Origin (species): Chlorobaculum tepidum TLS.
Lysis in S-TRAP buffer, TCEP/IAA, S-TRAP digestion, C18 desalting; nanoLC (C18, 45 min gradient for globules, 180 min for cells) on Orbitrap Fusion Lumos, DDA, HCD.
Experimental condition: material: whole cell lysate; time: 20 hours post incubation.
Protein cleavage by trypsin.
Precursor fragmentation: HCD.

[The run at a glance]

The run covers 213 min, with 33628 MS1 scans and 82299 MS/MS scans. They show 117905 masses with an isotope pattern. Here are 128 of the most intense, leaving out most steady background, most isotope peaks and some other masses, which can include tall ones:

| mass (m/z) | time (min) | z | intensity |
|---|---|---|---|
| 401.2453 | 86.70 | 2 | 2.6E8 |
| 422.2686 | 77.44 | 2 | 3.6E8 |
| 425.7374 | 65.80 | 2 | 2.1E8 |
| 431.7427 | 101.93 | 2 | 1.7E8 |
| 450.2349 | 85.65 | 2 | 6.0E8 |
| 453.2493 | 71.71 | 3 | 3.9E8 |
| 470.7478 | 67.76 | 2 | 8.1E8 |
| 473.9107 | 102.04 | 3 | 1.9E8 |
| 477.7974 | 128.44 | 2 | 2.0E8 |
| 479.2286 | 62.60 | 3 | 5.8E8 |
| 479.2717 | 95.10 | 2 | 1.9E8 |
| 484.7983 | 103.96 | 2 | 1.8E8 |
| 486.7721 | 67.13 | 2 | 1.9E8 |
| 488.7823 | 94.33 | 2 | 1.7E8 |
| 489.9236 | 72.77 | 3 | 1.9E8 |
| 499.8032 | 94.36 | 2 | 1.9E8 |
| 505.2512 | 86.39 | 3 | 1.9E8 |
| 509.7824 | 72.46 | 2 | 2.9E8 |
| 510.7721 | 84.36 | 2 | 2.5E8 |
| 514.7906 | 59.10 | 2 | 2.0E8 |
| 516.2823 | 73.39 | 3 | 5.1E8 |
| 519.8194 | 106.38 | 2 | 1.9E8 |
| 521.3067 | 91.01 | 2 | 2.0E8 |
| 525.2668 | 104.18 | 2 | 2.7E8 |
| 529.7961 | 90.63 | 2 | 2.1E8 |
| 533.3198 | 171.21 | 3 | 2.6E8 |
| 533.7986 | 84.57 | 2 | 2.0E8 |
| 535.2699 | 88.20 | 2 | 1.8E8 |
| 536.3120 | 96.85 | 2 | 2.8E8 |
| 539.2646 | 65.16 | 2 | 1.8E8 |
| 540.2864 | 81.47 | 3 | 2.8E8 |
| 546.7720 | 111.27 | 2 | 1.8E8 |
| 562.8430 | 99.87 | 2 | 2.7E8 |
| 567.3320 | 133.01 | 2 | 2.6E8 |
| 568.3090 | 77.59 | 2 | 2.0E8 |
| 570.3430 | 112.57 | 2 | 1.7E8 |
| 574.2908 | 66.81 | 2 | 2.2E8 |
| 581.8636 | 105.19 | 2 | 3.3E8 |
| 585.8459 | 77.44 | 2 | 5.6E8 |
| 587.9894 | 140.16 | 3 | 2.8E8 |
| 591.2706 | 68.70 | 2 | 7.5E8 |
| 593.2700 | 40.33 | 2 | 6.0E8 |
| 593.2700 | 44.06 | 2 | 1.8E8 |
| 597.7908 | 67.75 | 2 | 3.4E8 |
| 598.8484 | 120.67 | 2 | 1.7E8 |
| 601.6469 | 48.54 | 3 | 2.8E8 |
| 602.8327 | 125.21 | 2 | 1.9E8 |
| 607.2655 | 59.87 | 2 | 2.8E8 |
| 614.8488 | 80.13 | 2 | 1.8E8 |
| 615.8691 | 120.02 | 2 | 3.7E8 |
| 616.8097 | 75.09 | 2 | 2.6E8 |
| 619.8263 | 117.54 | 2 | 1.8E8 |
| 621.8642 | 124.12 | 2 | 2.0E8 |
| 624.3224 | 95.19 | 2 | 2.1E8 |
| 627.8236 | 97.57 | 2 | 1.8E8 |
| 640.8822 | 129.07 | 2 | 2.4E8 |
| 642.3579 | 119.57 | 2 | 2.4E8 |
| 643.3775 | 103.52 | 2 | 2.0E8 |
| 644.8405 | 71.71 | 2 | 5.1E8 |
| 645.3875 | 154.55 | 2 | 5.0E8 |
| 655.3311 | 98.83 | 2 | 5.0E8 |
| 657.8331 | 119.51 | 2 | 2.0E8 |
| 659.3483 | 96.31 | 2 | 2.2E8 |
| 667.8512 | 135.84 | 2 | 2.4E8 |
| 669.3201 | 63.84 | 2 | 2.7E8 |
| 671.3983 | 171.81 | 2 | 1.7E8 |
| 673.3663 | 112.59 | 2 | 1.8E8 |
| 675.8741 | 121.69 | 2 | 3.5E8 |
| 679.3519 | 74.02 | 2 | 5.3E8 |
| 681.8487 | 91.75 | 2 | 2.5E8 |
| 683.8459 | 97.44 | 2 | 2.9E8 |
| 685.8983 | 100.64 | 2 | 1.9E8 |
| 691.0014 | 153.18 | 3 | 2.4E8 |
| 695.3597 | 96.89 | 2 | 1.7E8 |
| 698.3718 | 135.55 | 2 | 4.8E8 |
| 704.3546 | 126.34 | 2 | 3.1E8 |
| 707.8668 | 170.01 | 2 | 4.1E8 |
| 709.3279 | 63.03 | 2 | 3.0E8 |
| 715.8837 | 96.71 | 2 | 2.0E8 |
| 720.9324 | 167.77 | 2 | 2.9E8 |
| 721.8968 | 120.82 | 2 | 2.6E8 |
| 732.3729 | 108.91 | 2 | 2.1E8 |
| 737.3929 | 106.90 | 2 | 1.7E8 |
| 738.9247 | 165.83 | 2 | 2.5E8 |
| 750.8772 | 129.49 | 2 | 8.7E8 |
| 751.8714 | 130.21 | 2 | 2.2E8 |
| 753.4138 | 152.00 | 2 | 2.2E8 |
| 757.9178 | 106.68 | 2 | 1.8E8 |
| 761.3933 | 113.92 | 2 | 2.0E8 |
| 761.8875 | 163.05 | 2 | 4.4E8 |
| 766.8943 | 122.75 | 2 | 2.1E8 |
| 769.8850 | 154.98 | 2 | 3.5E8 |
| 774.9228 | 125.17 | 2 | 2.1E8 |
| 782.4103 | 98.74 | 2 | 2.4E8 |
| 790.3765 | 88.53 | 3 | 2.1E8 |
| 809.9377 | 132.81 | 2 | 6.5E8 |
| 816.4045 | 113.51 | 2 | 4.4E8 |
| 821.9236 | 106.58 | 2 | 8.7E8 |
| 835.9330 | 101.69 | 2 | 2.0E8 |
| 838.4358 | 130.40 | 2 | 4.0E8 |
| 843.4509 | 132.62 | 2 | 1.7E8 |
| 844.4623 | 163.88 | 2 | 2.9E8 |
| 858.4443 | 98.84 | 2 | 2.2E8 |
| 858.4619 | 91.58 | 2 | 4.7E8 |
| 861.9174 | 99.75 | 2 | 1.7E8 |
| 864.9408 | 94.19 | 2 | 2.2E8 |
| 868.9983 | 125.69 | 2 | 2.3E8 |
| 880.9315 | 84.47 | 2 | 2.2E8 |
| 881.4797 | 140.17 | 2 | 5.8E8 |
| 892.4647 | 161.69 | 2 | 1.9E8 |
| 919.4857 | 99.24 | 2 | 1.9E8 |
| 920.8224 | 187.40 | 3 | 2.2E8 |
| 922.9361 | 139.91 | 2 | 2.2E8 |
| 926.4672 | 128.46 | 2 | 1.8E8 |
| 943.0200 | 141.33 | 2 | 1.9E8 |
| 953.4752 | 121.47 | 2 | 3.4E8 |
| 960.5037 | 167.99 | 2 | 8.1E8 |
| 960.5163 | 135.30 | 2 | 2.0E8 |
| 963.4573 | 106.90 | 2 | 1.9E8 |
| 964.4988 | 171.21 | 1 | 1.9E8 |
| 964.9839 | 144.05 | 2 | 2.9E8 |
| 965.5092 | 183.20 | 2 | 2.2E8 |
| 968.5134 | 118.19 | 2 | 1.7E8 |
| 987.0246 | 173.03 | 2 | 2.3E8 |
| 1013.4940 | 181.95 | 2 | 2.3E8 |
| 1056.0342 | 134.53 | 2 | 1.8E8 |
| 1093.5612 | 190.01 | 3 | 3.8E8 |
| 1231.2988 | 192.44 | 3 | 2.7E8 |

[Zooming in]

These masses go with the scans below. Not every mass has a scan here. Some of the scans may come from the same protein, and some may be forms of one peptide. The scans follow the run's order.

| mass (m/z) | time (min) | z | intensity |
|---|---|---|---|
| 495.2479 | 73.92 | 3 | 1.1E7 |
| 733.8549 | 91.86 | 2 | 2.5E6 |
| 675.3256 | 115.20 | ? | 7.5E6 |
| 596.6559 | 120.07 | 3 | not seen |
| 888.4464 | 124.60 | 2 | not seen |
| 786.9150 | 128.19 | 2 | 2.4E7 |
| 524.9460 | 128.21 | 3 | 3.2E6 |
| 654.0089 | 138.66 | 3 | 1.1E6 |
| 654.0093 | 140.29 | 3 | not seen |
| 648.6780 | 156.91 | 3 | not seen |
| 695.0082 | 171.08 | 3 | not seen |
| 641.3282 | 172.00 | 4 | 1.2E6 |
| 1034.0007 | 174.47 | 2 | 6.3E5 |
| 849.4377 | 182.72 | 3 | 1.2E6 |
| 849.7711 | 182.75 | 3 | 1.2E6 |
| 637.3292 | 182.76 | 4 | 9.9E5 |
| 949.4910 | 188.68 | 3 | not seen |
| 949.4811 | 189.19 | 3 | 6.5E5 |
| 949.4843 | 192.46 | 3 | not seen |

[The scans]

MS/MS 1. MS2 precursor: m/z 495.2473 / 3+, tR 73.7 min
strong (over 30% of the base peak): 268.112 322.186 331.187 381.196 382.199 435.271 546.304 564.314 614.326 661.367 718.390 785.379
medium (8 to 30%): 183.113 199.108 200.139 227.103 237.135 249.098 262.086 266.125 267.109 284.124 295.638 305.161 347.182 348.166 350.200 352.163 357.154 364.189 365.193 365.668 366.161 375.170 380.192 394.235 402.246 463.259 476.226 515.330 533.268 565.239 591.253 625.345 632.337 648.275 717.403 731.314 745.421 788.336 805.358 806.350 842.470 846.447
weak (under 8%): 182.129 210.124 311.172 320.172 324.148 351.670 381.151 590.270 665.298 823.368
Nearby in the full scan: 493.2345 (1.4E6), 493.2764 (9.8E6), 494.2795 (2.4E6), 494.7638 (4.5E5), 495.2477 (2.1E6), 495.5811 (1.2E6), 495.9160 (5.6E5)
Annotated peaks: {"internal PE-CO": 199.108, "a2": 200.139, "b2-H2O": 210.124, "internal PE": 227.103, "internal VH": 237.135, "internal HQ": 266.125, "internal GPE": 284.124, "b5-H2O++": 295.638, "y2-NH3": 305.161, "y2": 322.186, "b6-H2O++": 324.148, "y5++": 331.187, "b3-H2O": 347.182, "b3-NH3": 348.166, "b3": 365.193, "internal HQD": 381.151, "y3": 435.271, "b4-NH3": 476.226, "y4-H2O": 546.304, "y4": 564.314, "b5-H2O": 590.270, "b5-NH3": 591.253, "b6-NH3": 648.275, "y5": 661.367, "b6": 665.298, "y6": 718.390, "b8-H2O": 805.358, "b8-NH3": 806.350, "b8": 823.368}
Top candidate: QVHQDGTGPEIFR, probability 98%

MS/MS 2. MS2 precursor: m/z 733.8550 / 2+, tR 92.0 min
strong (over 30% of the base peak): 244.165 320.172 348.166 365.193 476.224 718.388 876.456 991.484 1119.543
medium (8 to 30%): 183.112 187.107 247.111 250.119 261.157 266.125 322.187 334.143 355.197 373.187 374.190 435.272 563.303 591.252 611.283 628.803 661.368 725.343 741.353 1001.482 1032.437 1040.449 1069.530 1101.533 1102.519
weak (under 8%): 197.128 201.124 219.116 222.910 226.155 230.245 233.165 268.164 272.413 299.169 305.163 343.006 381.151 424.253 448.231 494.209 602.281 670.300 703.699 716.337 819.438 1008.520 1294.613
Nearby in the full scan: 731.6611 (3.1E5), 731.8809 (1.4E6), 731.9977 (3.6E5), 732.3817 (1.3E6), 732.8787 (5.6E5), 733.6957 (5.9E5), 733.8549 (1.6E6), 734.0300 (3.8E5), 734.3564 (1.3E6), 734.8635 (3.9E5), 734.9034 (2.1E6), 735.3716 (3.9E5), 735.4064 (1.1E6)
Compared with scan 1, the neutral mass is about 17.02 Da lighter. Shared peaks include that scan's y2, y3, y5 and y6. Shifted by that mass: scan 1's b3 to 348.166.
Annotated peaks: {"a2": 183.112, "internal HQ": 266.125, "y2-NH3": 305.163, "a3": 320.172, "y2": 322.187, "b3": 348.166, "internal VHQ": 365.193, "internal HQD": 381.151, "y3": 435.272, "a4": 448.231, "b4": 476.224, "b5": 591.252, "y11++": 628.803, "y5": 661.368, "y6": 718.388, "prec-NH3++": 725.343, "y7": 819.438, "y8": 876.456, "y9": 991.484, "b10": 1032.437, "y10-H2O": 1101.533, "y10-NH3": 1102.519, "y10": 1119.543}
Top candidate: [Gln->pyro-Glu]-QVHQDGTGPEIFR, probability 99%

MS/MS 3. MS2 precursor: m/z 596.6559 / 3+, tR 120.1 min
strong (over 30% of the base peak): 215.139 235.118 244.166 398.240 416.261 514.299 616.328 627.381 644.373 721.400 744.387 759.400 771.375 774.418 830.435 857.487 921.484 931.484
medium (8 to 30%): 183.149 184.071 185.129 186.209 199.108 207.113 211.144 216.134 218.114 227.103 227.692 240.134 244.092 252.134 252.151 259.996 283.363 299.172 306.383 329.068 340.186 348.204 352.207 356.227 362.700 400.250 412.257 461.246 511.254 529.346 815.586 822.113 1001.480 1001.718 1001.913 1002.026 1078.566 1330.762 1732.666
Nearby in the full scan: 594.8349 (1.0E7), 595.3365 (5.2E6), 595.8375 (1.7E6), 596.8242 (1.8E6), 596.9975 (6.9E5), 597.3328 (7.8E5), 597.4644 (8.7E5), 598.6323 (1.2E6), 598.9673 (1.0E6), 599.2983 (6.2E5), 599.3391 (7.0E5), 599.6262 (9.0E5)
Annotated peaks: {"b2-NH3": 199.108, "b2": 216.134, "b3-H2O": 299.172, "y3": 416.261, "y4": 529.346, "b6": 616.328, "y5": 644.373, "b7": 744.387, "y6": 759.400, "y7": 830.435, "y8": 931.484}
Top candidate: SKTALDQITADDILQR, probability 99%
Likely also present: TGIFM[Oxidation]IGGGVPK, 2+, precursor 596.82. Ions: y2 244.166, y6 514.299, y7 627.381, y8 774.418, y9 921.484

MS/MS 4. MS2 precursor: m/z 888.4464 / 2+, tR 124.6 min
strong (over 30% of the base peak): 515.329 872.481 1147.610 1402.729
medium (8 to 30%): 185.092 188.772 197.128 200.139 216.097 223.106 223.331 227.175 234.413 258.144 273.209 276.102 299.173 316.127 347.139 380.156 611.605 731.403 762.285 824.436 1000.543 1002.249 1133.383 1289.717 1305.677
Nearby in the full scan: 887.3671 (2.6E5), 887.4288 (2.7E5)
Annotated peaks: {"internal PS": 185.092, "b2": 216.097, "y5": 515.329, "y8": 872.481, "y9": 1000.543, "y10": 1147.610, "y12": 1305.677, "y13": 1402.729}
Top candidate: SQGTPSAFQLEDIGAVR, probability 90%

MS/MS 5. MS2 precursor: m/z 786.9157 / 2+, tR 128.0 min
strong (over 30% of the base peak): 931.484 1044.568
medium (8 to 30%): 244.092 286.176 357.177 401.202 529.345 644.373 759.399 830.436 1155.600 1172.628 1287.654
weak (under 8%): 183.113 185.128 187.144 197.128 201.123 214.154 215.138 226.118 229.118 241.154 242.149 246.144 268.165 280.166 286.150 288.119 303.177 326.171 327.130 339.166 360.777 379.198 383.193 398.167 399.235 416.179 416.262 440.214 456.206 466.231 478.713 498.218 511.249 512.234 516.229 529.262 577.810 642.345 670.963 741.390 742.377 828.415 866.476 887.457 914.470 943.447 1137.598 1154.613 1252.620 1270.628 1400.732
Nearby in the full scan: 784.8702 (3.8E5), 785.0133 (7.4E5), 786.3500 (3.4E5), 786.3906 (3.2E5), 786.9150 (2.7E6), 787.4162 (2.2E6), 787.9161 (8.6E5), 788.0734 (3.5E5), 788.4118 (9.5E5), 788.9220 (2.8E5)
Compared with scan 3, this peptide measures about 215.13 Da lighter. The peaks in common include scan 3's y3, y4, y5, y6, y7 and y8. Moved by the same mass: that scan's b6 to 401.202 (b4 here), b7 to 529.262 (b5 here).
Annotated peaks: {"internal AL": 185.128, "internal IT-CO": 187.144, "internal IT-H2O": 197.128, "internal LD-CO": 201.123, "internal QI-CO": 214.154, "internal IT": 215.138, "internal LD": 229.118, "internal QI": 242.149, "internal DQ": 244.092, "b3-H2O": 268.165, "y2-NH3": 286.150, "b3": 286.176, "internal TAD": 288.119, "y2": 303.177, "internal LDQ": 357.177, "b4-H2O": 383.193, "y3-NH3": 399.235, "b4": 401.202, "y3": 416.262, "b5-H2O": 511.249, "b5-NH3": 512.234, "b5": 529.262, "y4": 529.345, "y10-H2O++": 577.810, "b6": 642.345, "y5": 644.373, "y6-H2O": 741.390, "y6-NH3": 742.377, "y6": 759.399, "y7": 830.436, "y8": 931.484, "y9": 1044.568, "y10-H2O": 1154.613, "y10-NH3": 1155.600, "y10": 1172.628, "y11": 1287.654, "y12": 1400.732}
Top candidate: TALDQITADDILQR, probability 99%

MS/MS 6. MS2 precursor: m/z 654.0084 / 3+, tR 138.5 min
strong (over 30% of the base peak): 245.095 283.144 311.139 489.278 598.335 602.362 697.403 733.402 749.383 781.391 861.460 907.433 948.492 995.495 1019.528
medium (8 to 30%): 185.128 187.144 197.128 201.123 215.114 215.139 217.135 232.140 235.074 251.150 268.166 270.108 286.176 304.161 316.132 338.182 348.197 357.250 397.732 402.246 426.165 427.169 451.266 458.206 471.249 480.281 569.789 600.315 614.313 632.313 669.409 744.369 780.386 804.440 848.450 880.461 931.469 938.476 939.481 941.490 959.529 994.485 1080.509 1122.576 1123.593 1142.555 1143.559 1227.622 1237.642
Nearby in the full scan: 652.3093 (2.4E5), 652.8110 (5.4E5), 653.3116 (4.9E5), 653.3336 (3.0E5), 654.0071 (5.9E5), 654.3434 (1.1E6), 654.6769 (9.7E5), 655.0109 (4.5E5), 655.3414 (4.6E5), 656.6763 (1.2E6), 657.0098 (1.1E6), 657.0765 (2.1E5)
Annotated peaks: {"internal VP": 197.128, "b2": 201.123, "y2-NH3": 215.114, "b4-H2O++": 217.135, "y2": 232.140, "internal PM[Oxidation]": 245.095, "internal HL": 251.150, "internal PM[Oxidation]A": 316.132, "b3": 338.182, "b7++": 397.732, "y4": 402.246, "b4": 451.266, "b8++": 471.249, "y5": 489.278, "b11-H2O++": 569.789, "b5": 598.335, "y13-CH4SO++": 600.315, "y6": 602.362, "b12++": 614.313, "y13++": 632.313, "a6": 669.409, "b6": 697.403, "y7": 733.402, "y8": 804.440, "y9": 861.460, "y10-NH3": 931.469, "b8": 941.490, "y10": 948.492, "y11": 1019.528, "b12": 1227.622}
Top candidate: VTHLFVPM[Oxidation]ASGAMISGIGR, probability 99%

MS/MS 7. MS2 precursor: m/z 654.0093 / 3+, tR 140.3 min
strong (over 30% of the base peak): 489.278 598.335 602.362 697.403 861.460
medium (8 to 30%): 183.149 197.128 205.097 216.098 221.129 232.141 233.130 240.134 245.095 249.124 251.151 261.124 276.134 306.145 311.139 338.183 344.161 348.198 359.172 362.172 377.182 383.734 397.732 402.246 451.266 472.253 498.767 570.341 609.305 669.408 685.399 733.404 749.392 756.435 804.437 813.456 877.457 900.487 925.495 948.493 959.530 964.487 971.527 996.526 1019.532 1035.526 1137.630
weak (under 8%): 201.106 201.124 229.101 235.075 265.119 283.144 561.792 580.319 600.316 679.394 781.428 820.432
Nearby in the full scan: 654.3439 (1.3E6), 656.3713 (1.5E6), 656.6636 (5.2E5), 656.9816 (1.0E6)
Same precursor as scan 6, but 2 min later. A modification may sit on another residue here, which would move the fragments between the two sites. Recurring here: scan 6's b4, b5, b6, b7++, y2, y4, y5 and y6.
Annotated peaks: {"internal VP": 197.128, "internal PM-CO": 201.106, "b2": 201.124, "internal ASG": 216.098, "internal PM": 229.101, "y2": 232.141, "internal HL": 251.151, "b3": 338.183, "b7++": 397.732, "y4": 402.246, "b4": 451.266, "y5-NH3": 472.253, "y5": 489.278, "b9++": 498.767, "b11-H2O++": 561.792, "a5": 570.341, "b5-H2O": 580.319, "b5": 598.335, "y6": 602.362, "a6": 669.408, "b6-H2O": 679.394, "y7-CH4SO": 685.399, "b6": 697.403, "y7": 749.392, "y8-CH4SO": 756.435, "y9-CH4SO": 813.456, "y8": 820.432, "y9": 877.457, "y10-CH4SO": 900.487, "b8": 925.495, "y10": 964.487, "y11-CH4SO": 971.527, "b9": 996.526, "y11": 1035.526}
Top candidate: VTHLFVPMASGAM[Oxidation]ISGIGR, probability 90%; or VTHLFVPM[Oxidation]ASGAMISGIGR, probability 5%
Too few site-determining ions to place the modification firmly.

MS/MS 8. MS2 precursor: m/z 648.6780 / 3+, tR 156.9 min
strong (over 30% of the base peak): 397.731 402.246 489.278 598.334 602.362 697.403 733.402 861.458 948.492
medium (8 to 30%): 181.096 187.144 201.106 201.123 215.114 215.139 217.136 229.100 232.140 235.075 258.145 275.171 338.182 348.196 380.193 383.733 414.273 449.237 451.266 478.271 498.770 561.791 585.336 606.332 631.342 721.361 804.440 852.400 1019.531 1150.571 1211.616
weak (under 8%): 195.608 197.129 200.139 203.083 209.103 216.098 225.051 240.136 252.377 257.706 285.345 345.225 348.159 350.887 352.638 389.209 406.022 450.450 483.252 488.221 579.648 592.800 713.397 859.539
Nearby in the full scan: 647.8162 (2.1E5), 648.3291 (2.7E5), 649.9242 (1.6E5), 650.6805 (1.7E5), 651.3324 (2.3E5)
Relative to scan 6, the neutral mass is about 15.99 Da lighter. The peaks in common include scan 6's y4, y5, y6, y7, y8, y9, y10 and y11. Moved by the same mass: scan 6's b12 to 1211.616.
Annotated peaks: {"internal VP": 197.129, "internal PM-CO": 201.106, "b2": 201.123, "internal MA": 203.083, "y2-NH3": 215.114, "internal ASG": 216.098, "internal PM": 229.100, "y2": 232.140, "internal ISG-H2O": 240.136, "internal ISG": 258.145, "b3": 338.182, "y3": 345.225, "b7++": 397.731, "y4": 402.246, "b4": 451.266, "y5": 489.278, "b9++": 498.770, "b11-H2O++": 561.791, "y6-NH3": 585.336, "b5": 598.334, "y6": 602.362, "b6": 697.403, "y7": 733.402, "y8": 804.440, "y9": 861.458, "y10": 948.492, "y11": 1019.531, "y12": 1150.571, "b12": 1211.616}
Top candidate: VTHLFVPMASGAMISGIGR, probability 99%

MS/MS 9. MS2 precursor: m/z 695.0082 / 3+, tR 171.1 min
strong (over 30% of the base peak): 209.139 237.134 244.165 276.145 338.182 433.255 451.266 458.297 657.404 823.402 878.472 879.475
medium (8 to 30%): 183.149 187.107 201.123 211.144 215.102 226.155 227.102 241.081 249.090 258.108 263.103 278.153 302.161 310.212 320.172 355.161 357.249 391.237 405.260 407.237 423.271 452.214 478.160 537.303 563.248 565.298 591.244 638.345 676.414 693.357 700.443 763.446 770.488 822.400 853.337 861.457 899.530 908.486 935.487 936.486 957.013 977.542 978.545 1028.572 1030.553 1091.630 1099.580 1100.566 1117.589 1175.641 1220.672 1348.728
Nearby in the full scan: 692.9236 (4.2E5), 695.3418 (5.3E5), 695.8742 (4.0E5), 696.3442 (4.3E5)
Annotated peaks: {"b2": 249.090, "y2": 278.153, "y3": 391.237, "b4": 478.160, "a5": 563.248, "b5": 591.244, "y6": 700.443, "b7": 853.337, "y9": 1030.553, "y10-H2O": 1099.580, "y10-NH3": 1100.566, "y10": 1117.589}
Top candidate: M[Oxidation]TNDIFDISDNTPLVLMK, probability 90%

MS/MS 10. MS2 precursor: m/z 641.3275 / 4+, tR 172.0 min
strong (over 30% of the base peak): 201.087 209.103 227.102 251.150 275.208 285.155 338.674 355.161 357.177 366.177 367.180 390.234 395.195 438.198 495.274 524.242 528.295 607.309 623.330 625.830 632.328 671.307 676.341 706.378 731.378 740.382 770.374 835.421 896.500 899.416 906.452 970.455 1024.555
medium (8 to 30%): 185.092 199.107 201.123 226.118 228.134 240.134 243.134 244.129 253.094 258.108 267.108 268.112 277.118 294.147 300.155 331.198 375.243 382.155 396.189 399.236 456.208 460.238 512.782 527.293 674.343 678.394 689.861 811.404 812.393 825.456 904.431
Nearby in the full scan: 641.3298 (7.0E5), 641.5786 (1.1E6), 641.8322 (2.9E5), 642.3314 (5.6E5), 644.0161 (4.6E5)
Annotated peaks: {"b2": 209.103, "y2-NH3": 277.118, "y2": 294.147, "internal AEV": 300.155, "y3-CH4SO": 331.198, "internal QPE": 355.161, "y3": 395.195, "internal PEQT": 456.208, "b12+++": 460.238, "b9++": 512.782, "y4": 524.242, "y5-CH4SO": 607.309, "b11++": 625.830, "y5": 671.307, "b6": 678.394, "b12++": 689.861, "y6-CH4SO": 706.378, "b13-H2O++": 731.378, "b13++": 740.382, "y6": 770.374, "b7": 825.456, "y7-CH4SO": 835.421, "b8": 896.500, "y7": 899.416, "y8-CH4SO": 906.452, "y8": 970.455, "b9": 1024.555}
Top candidate: AHKDLIFAQPEQTLAEVFETM[Oxidation]K, probability 99%

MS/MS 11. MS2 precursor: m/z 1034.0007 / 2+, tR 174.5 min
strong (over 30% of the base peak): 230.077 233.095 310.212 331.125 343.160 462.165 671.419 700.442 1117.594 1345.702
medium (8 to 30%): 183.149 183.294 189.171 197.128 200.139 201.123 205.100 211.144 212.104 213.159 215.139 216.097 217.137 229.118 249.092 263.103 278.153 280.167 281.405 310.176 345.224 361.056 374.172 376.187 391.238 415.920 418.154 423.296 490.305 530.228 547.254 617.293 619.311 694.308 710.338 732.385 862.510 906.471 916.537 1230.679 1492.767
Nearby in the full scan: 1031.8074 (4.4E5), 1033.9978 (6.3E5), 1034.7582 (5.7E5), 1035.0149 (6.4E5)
Relative to scan 9, the neutral mass is about 16.02 Da lighter. Recurring here: that scan's y2, y3, y6 and y10.
Annotated peaks: {"a2": 205.100, "b2": 233.095, "y2": 278.153, "internal PLV": 310.212, "internal TND": 331.125, "internal NDI": 343.160, "internal DIF": 376.187, "y3": 391.238, "internal SDNT": 418.154, "internal PLVL": 423.296, "b4": 462.165, "y4": 490.305, "y6": 700.442, "y10": 1117.594, "y11": 1230.679, "y12": 1345.702, "y13": 1492.767}
Top candidate: MTNDIFDISDNTPLVLMK, probability 90%

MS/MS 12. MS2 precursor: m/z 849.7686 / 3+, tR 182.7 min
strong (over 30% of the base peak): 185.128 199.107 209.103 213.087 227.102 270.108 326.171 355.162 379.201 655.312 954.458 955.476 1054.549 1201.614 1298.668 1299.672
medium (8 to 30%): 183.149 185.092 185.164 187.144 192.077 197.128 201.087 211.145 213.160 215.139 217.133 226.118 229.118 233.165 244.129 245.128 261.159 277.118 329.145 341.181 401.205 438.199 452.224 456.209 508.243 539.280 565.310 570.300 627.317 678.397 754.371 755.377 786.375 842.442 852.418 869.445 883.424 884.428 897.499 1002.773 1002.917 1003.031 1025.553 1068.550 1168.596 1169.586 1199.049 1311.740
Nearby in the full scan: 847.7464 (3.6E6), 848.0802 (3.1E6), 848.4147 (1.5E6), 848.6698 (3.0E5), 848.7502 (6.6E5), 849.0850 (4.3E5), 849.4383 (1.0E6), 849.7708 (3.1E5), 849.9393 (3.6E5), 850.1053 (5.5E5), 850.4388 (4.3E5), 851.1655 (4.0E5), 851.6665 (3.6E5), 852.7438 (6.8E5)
Annotated peaks: {"b2": 209.103, "y3": 379.201, "b4": 452.224, "y4": 508.243, "b5": 565.310, "y5": 655.312, "b6": 678.397, "y6": 754.371, "y6 M+1": 755.377, "y15-H2O++": 852.418, "y7": 883.424, "y7 M+1": 884.428, "y8": 954.458, "y10": 1168.596, "y20++": 1169.586}
Top candidate: AHKDLIFAQPEQTLAEVFETMK picked at isotope +1, probability 70%; or AHKDLIFAQ[Deamidated]PEQTLAEVFETMK, probability 25%
The extra dalton could be deamidation or an isotope peak.

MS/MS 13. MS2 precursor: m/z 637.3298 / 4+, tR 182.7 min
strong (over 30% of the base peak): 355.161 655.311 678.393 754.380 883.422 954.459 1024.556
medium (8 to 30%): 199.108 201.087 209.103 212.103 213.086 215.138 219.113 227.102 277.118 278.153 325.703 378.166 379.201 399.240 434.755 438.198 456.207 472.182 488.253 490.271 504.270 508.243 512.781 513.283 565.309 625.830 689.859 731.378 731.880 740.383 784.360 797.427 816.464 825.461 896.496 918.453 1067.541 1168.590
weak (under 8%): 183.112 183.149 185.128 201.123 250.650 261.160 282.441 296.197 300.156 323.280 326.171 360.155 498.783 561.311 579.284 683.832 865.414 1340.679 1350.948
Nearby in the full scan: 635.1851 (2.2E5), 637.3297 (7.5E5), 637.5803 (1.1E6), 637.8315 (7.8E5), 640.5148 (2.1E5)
Relative to scan 10, the neutral mass is about 15.99 Da lighter. The peaks in common include scan 10's b6, b7, b8, b9, b9++, b11++, b12++ and b13++. Moved by the same mass: that scan's y2 to 278.153, y3 to 379.201, y4 to 508.243, y5 to 655.311, y6 to 754.380.
Annotated peaks: {"internal LA": 185.128, "internal PE-CO": 199.108, "internal AE": 201.087, "b2": 209.103, "internal TL": 215.138, "internal FA": 219.113, "internal PE": 227.102, "internal IF": 261.160, "internal FE": 277.118, "y2": 278.153, "internal AEV": 300.156, "internal QPE": 355.161, "internal FET-H2O": 360.155, "internal FET": 378.166, "y3": 379.201, "internal PEQT": 456.207, "b9-NH3++": 504.270, "y4": 508.243, "b9++": 512.781, "b9++ M+1": 513.283, "b10++": 561.311, "b5": 565.309, "b11++": 625.830, "y5": 655.311, "b6": 678.393, "b12++": 689.859, "b13-H2O++": 731.378, "b13-H2O++ M+1": 731.880, "b13++": 740.383, "y6": 754.380, "b7": 825.461, "y7-H2O": 865.414, "y7": 883.422, "b8": 896.496, "y8": 954.459, "b9": 1024.556, "y9": 1067.541, "y10": 1168.590}
Top candidate: AHKDLIFAQPEQTLAEVFETMK, probability 99%

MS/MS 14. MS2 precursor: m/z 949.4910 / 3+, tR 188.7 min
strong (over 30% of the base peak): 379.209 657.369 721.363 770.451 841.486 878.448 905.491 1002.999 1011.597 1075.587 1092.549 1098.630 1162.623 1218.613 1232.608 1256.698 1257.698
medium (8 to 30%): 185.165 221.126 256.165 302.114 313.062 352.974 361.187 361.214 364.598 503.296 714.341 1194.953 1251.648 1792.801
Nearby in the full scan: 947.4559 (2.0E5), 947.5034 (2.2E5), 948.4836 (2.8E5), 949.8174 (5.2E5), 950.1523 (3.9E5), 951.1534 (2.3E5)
Annotated peaks: {"internal ALA": 256.165, "y7++": 361.187, "y3": 361.214, "b4": 379.209, "y5": 503.296, "y7-CH4SO": 657.369, "y7": 721.363, "y8-CH4SO": 770.451, "y9-CH4SO": 841.486, "b9": 878.448, "y9": 905.491, "y11-CH4SO": 1011.597, "y11": 1075.587, "b11": 1092.549, "y12-CH4SO": 1098.630, "y12": 1162.623, "y14-CH4SO": 1256.698, "y14-CH4SO M+1": 1257.698}
Top candidate: GAIHPGMTLVDWTFGTSGIALAM[Oxidation]AAVSR, probability 90%

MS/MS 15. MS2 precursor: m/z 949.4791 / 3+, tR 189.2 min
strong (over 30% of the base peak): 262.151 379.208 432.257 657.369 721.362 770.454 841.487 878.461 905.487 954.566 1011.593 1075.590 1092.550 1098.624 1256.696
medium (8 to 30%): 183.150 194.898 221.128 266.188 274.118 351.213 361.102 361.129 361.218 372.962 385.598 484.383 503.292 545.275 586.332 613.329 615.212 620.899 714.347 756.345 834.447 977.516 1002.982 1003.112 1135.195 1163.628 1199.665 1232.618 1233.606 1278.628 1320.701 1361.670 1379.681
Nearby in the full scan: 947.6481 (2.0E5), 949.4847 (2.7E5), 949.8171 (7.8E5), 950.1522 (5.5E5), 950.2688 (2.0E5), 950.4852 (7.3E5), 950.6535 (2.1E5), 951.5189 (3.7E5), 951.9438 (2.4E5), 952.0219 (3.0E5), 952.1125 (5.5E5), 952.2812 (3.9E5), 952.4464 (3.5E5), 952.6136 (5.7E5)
Same precursor as scan 14. The peaks in common include scan 14's b4, b9, b11, y3, y5, y7, y9 and y11.
Annotated peaks: {"y2": 262.151, "a4": 351.213, "y3": 361.218, "b4": 379.208, "y4": 432.257, "y5": 503.292, "y6-CH4SO": 586.332, "y7-CH4SO": 657.369, "y7": 721.362, "y8-CH4SO": 770.454, "y8": 834.447, "y9-CH4SO": 841.487, "b9": 878.461, "y9": 905.487, "y10-CH4SO": 954.566, "b10": 977.516, "y11-CH4SO": 1011.593, "y11": 1075.590, "b11": 1092.550, "y12-CH4SO": 1098.624, "y13-CH4SO": 1199.665, "y14-CH4SO": 1256.696, "b12": 1278.628, "y14": 1320.701, "b13-H2O": 1361.670, "b13": 1379.681}
Top candidate: GAIHPGMTLVDWTFGTSGIALAM[Oxidation]AAVSR, probability 99%

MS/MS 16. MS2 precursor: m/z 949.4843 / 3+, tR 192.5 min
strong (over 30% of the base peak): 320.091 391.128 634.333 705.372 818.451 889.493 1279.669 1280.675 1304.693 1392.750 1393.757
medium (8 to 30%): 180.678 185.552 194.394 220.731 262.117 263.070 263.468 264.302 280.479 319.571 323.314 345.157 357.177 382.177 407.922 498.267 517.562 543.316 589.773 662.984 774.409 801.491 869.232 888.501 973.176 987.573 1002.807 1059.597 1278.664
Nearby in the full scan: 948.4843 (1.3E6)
Annotated peaks: {"internal AMAA": 345.157, "b8-H2O++": 382.177, "y6": 634.333, "y7": 705.372, "y8": 818.451, "y9": 889.493, "y11": 1059.597, "y14": 1304.693}
Top candidate: GAIHPGM[Oxidation]TLVDWTFGTSGIALAMAAVSR, probability 60%
Likely also present: M[Oxidation]DGAIIYEVLSNVGLER, 2+, precursor 947.98. Ions: b2 263.070, b3 320.091, b4 391.128, y7 774.409, y11 1278.664

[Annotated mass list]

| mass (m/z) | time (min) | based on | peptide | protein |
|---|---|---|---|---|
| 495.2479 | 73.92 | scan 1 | QVHQDGTGPEIFR | Cysteine synthase/cystathionine beta-synthase family protein (Q8KB68) |
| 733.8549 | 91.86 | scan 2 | [Gln->pyro-Glu]-QVHQDGTGPEIFR | Cysteine synthase/cystathionine beta-synthase family protein (Q8KB68) |
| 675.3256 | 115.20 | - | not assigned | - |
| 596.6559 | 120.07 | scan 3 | SKTALDQITADDILQR | Cysteine synthase/cystathionine beta-synthase family protein (Q8KB68) |
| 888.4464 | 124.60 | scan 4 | SQGTPSAFQLEDIGAVR | Cysteine synthase/cystathionine beta-synthase family protein (Q8KB68) |
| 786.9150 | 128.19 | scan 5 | TALDQITADDILQR | Cysteine synthase/cystathionine beta-synthase family protein (Q8KB68) |
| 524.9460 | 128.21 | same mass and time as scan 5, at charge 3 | TALDQITADDILQR | Cysteine synthase/cystathionine beta-synthase family protein (Q8KB68) |
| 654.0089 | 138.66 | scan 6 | VTHLFVPM[Oxidation]ASGAMISGIGR | Cysteine synthase/cystathionine beta-synthase family protein (Q8KB68) |
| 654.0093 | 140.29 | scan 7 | VTHLFVPMASGAM[Oxidation]ISGIGR (site uncertain) | Cysteine synthase/cystathionine beta-synthase family protein (Q8KB68) |
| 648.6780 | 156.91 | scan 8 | VTHLFVPMASGAMISGIGR | Cysteine synthase/cystathionine beta-synthase family protein (Q8KB68) |
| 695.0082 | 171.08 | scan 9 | M[Oxidation]TNDIFDISDNTPLVLMK | Cysteine synthase/cystathionine beta-synthase family protein (Q8KB68) |
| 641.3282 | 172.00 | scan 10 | AHKDLIFAQPEQTLAEVFETM[Oxidation]K | Cysteine synthase/cystathionine beta-synthase family protein (Q8KB68) |
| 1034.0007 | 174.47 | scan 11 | MTNDIFDISDNTPLVLMK | Cysteine synthase/cystathionine beta-synthase family protein (Q8KB68) |
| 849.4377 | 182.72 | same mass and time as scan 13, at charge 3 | AHKDLIFAQPEQTLAEVFETMK | Cysteine synthase/cystathionine beta-synthase family protein (Q8KB68) |
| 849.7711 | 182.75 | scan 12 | AHKDLIFAQPEQTLAEVFETMK picked at isotope +1 (uncertain) | Cysteine synthase/cystathionine beta-synthase family protein (Q8KB68) |
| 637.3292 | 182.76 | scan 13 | AHKDLIFAQPEQTLAEVFETMK | Cysteine synthase/cystathionine beta-synthase family protein (Q8KB68) |
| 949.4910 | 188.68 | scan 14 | GAIHPGMTLVDWTFGTSGIALAM[Oxidation]AAVSR | Cysteine synthase/cystathionine beta-synthase family protein (Q8KB68) |
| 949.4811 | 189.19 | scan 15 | GAIHPGMTLVDWTFGTSGIALAM[Oxidation]AAVSR | Cysteine synthase/cystathionine beta-synthase family protein (Q8KB68) |
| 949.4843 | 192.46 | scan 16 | GAIHPGM[Oxidation]TLVDWTFGTSGIALAMAAVSR (uncertain) | Cysteine synthase/cystathionine beta-synthase family protein (Q8KB68), if the peptide is right |

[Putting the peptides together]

- Scans 1, 2, 3, 4, 5, 6, 7, 8, 9, 10, 11, 12, 13, 14 and 15: 8 peptides of Cysteine synthase/cystathionine beta-synthase family protein (CT1921, Q8KB68). These scans cover residues 1-18, 57-84, 153-165, 171-189, 218-234, 324-339 and 341-362 of its 456 residues. Scan 16 may belong here too.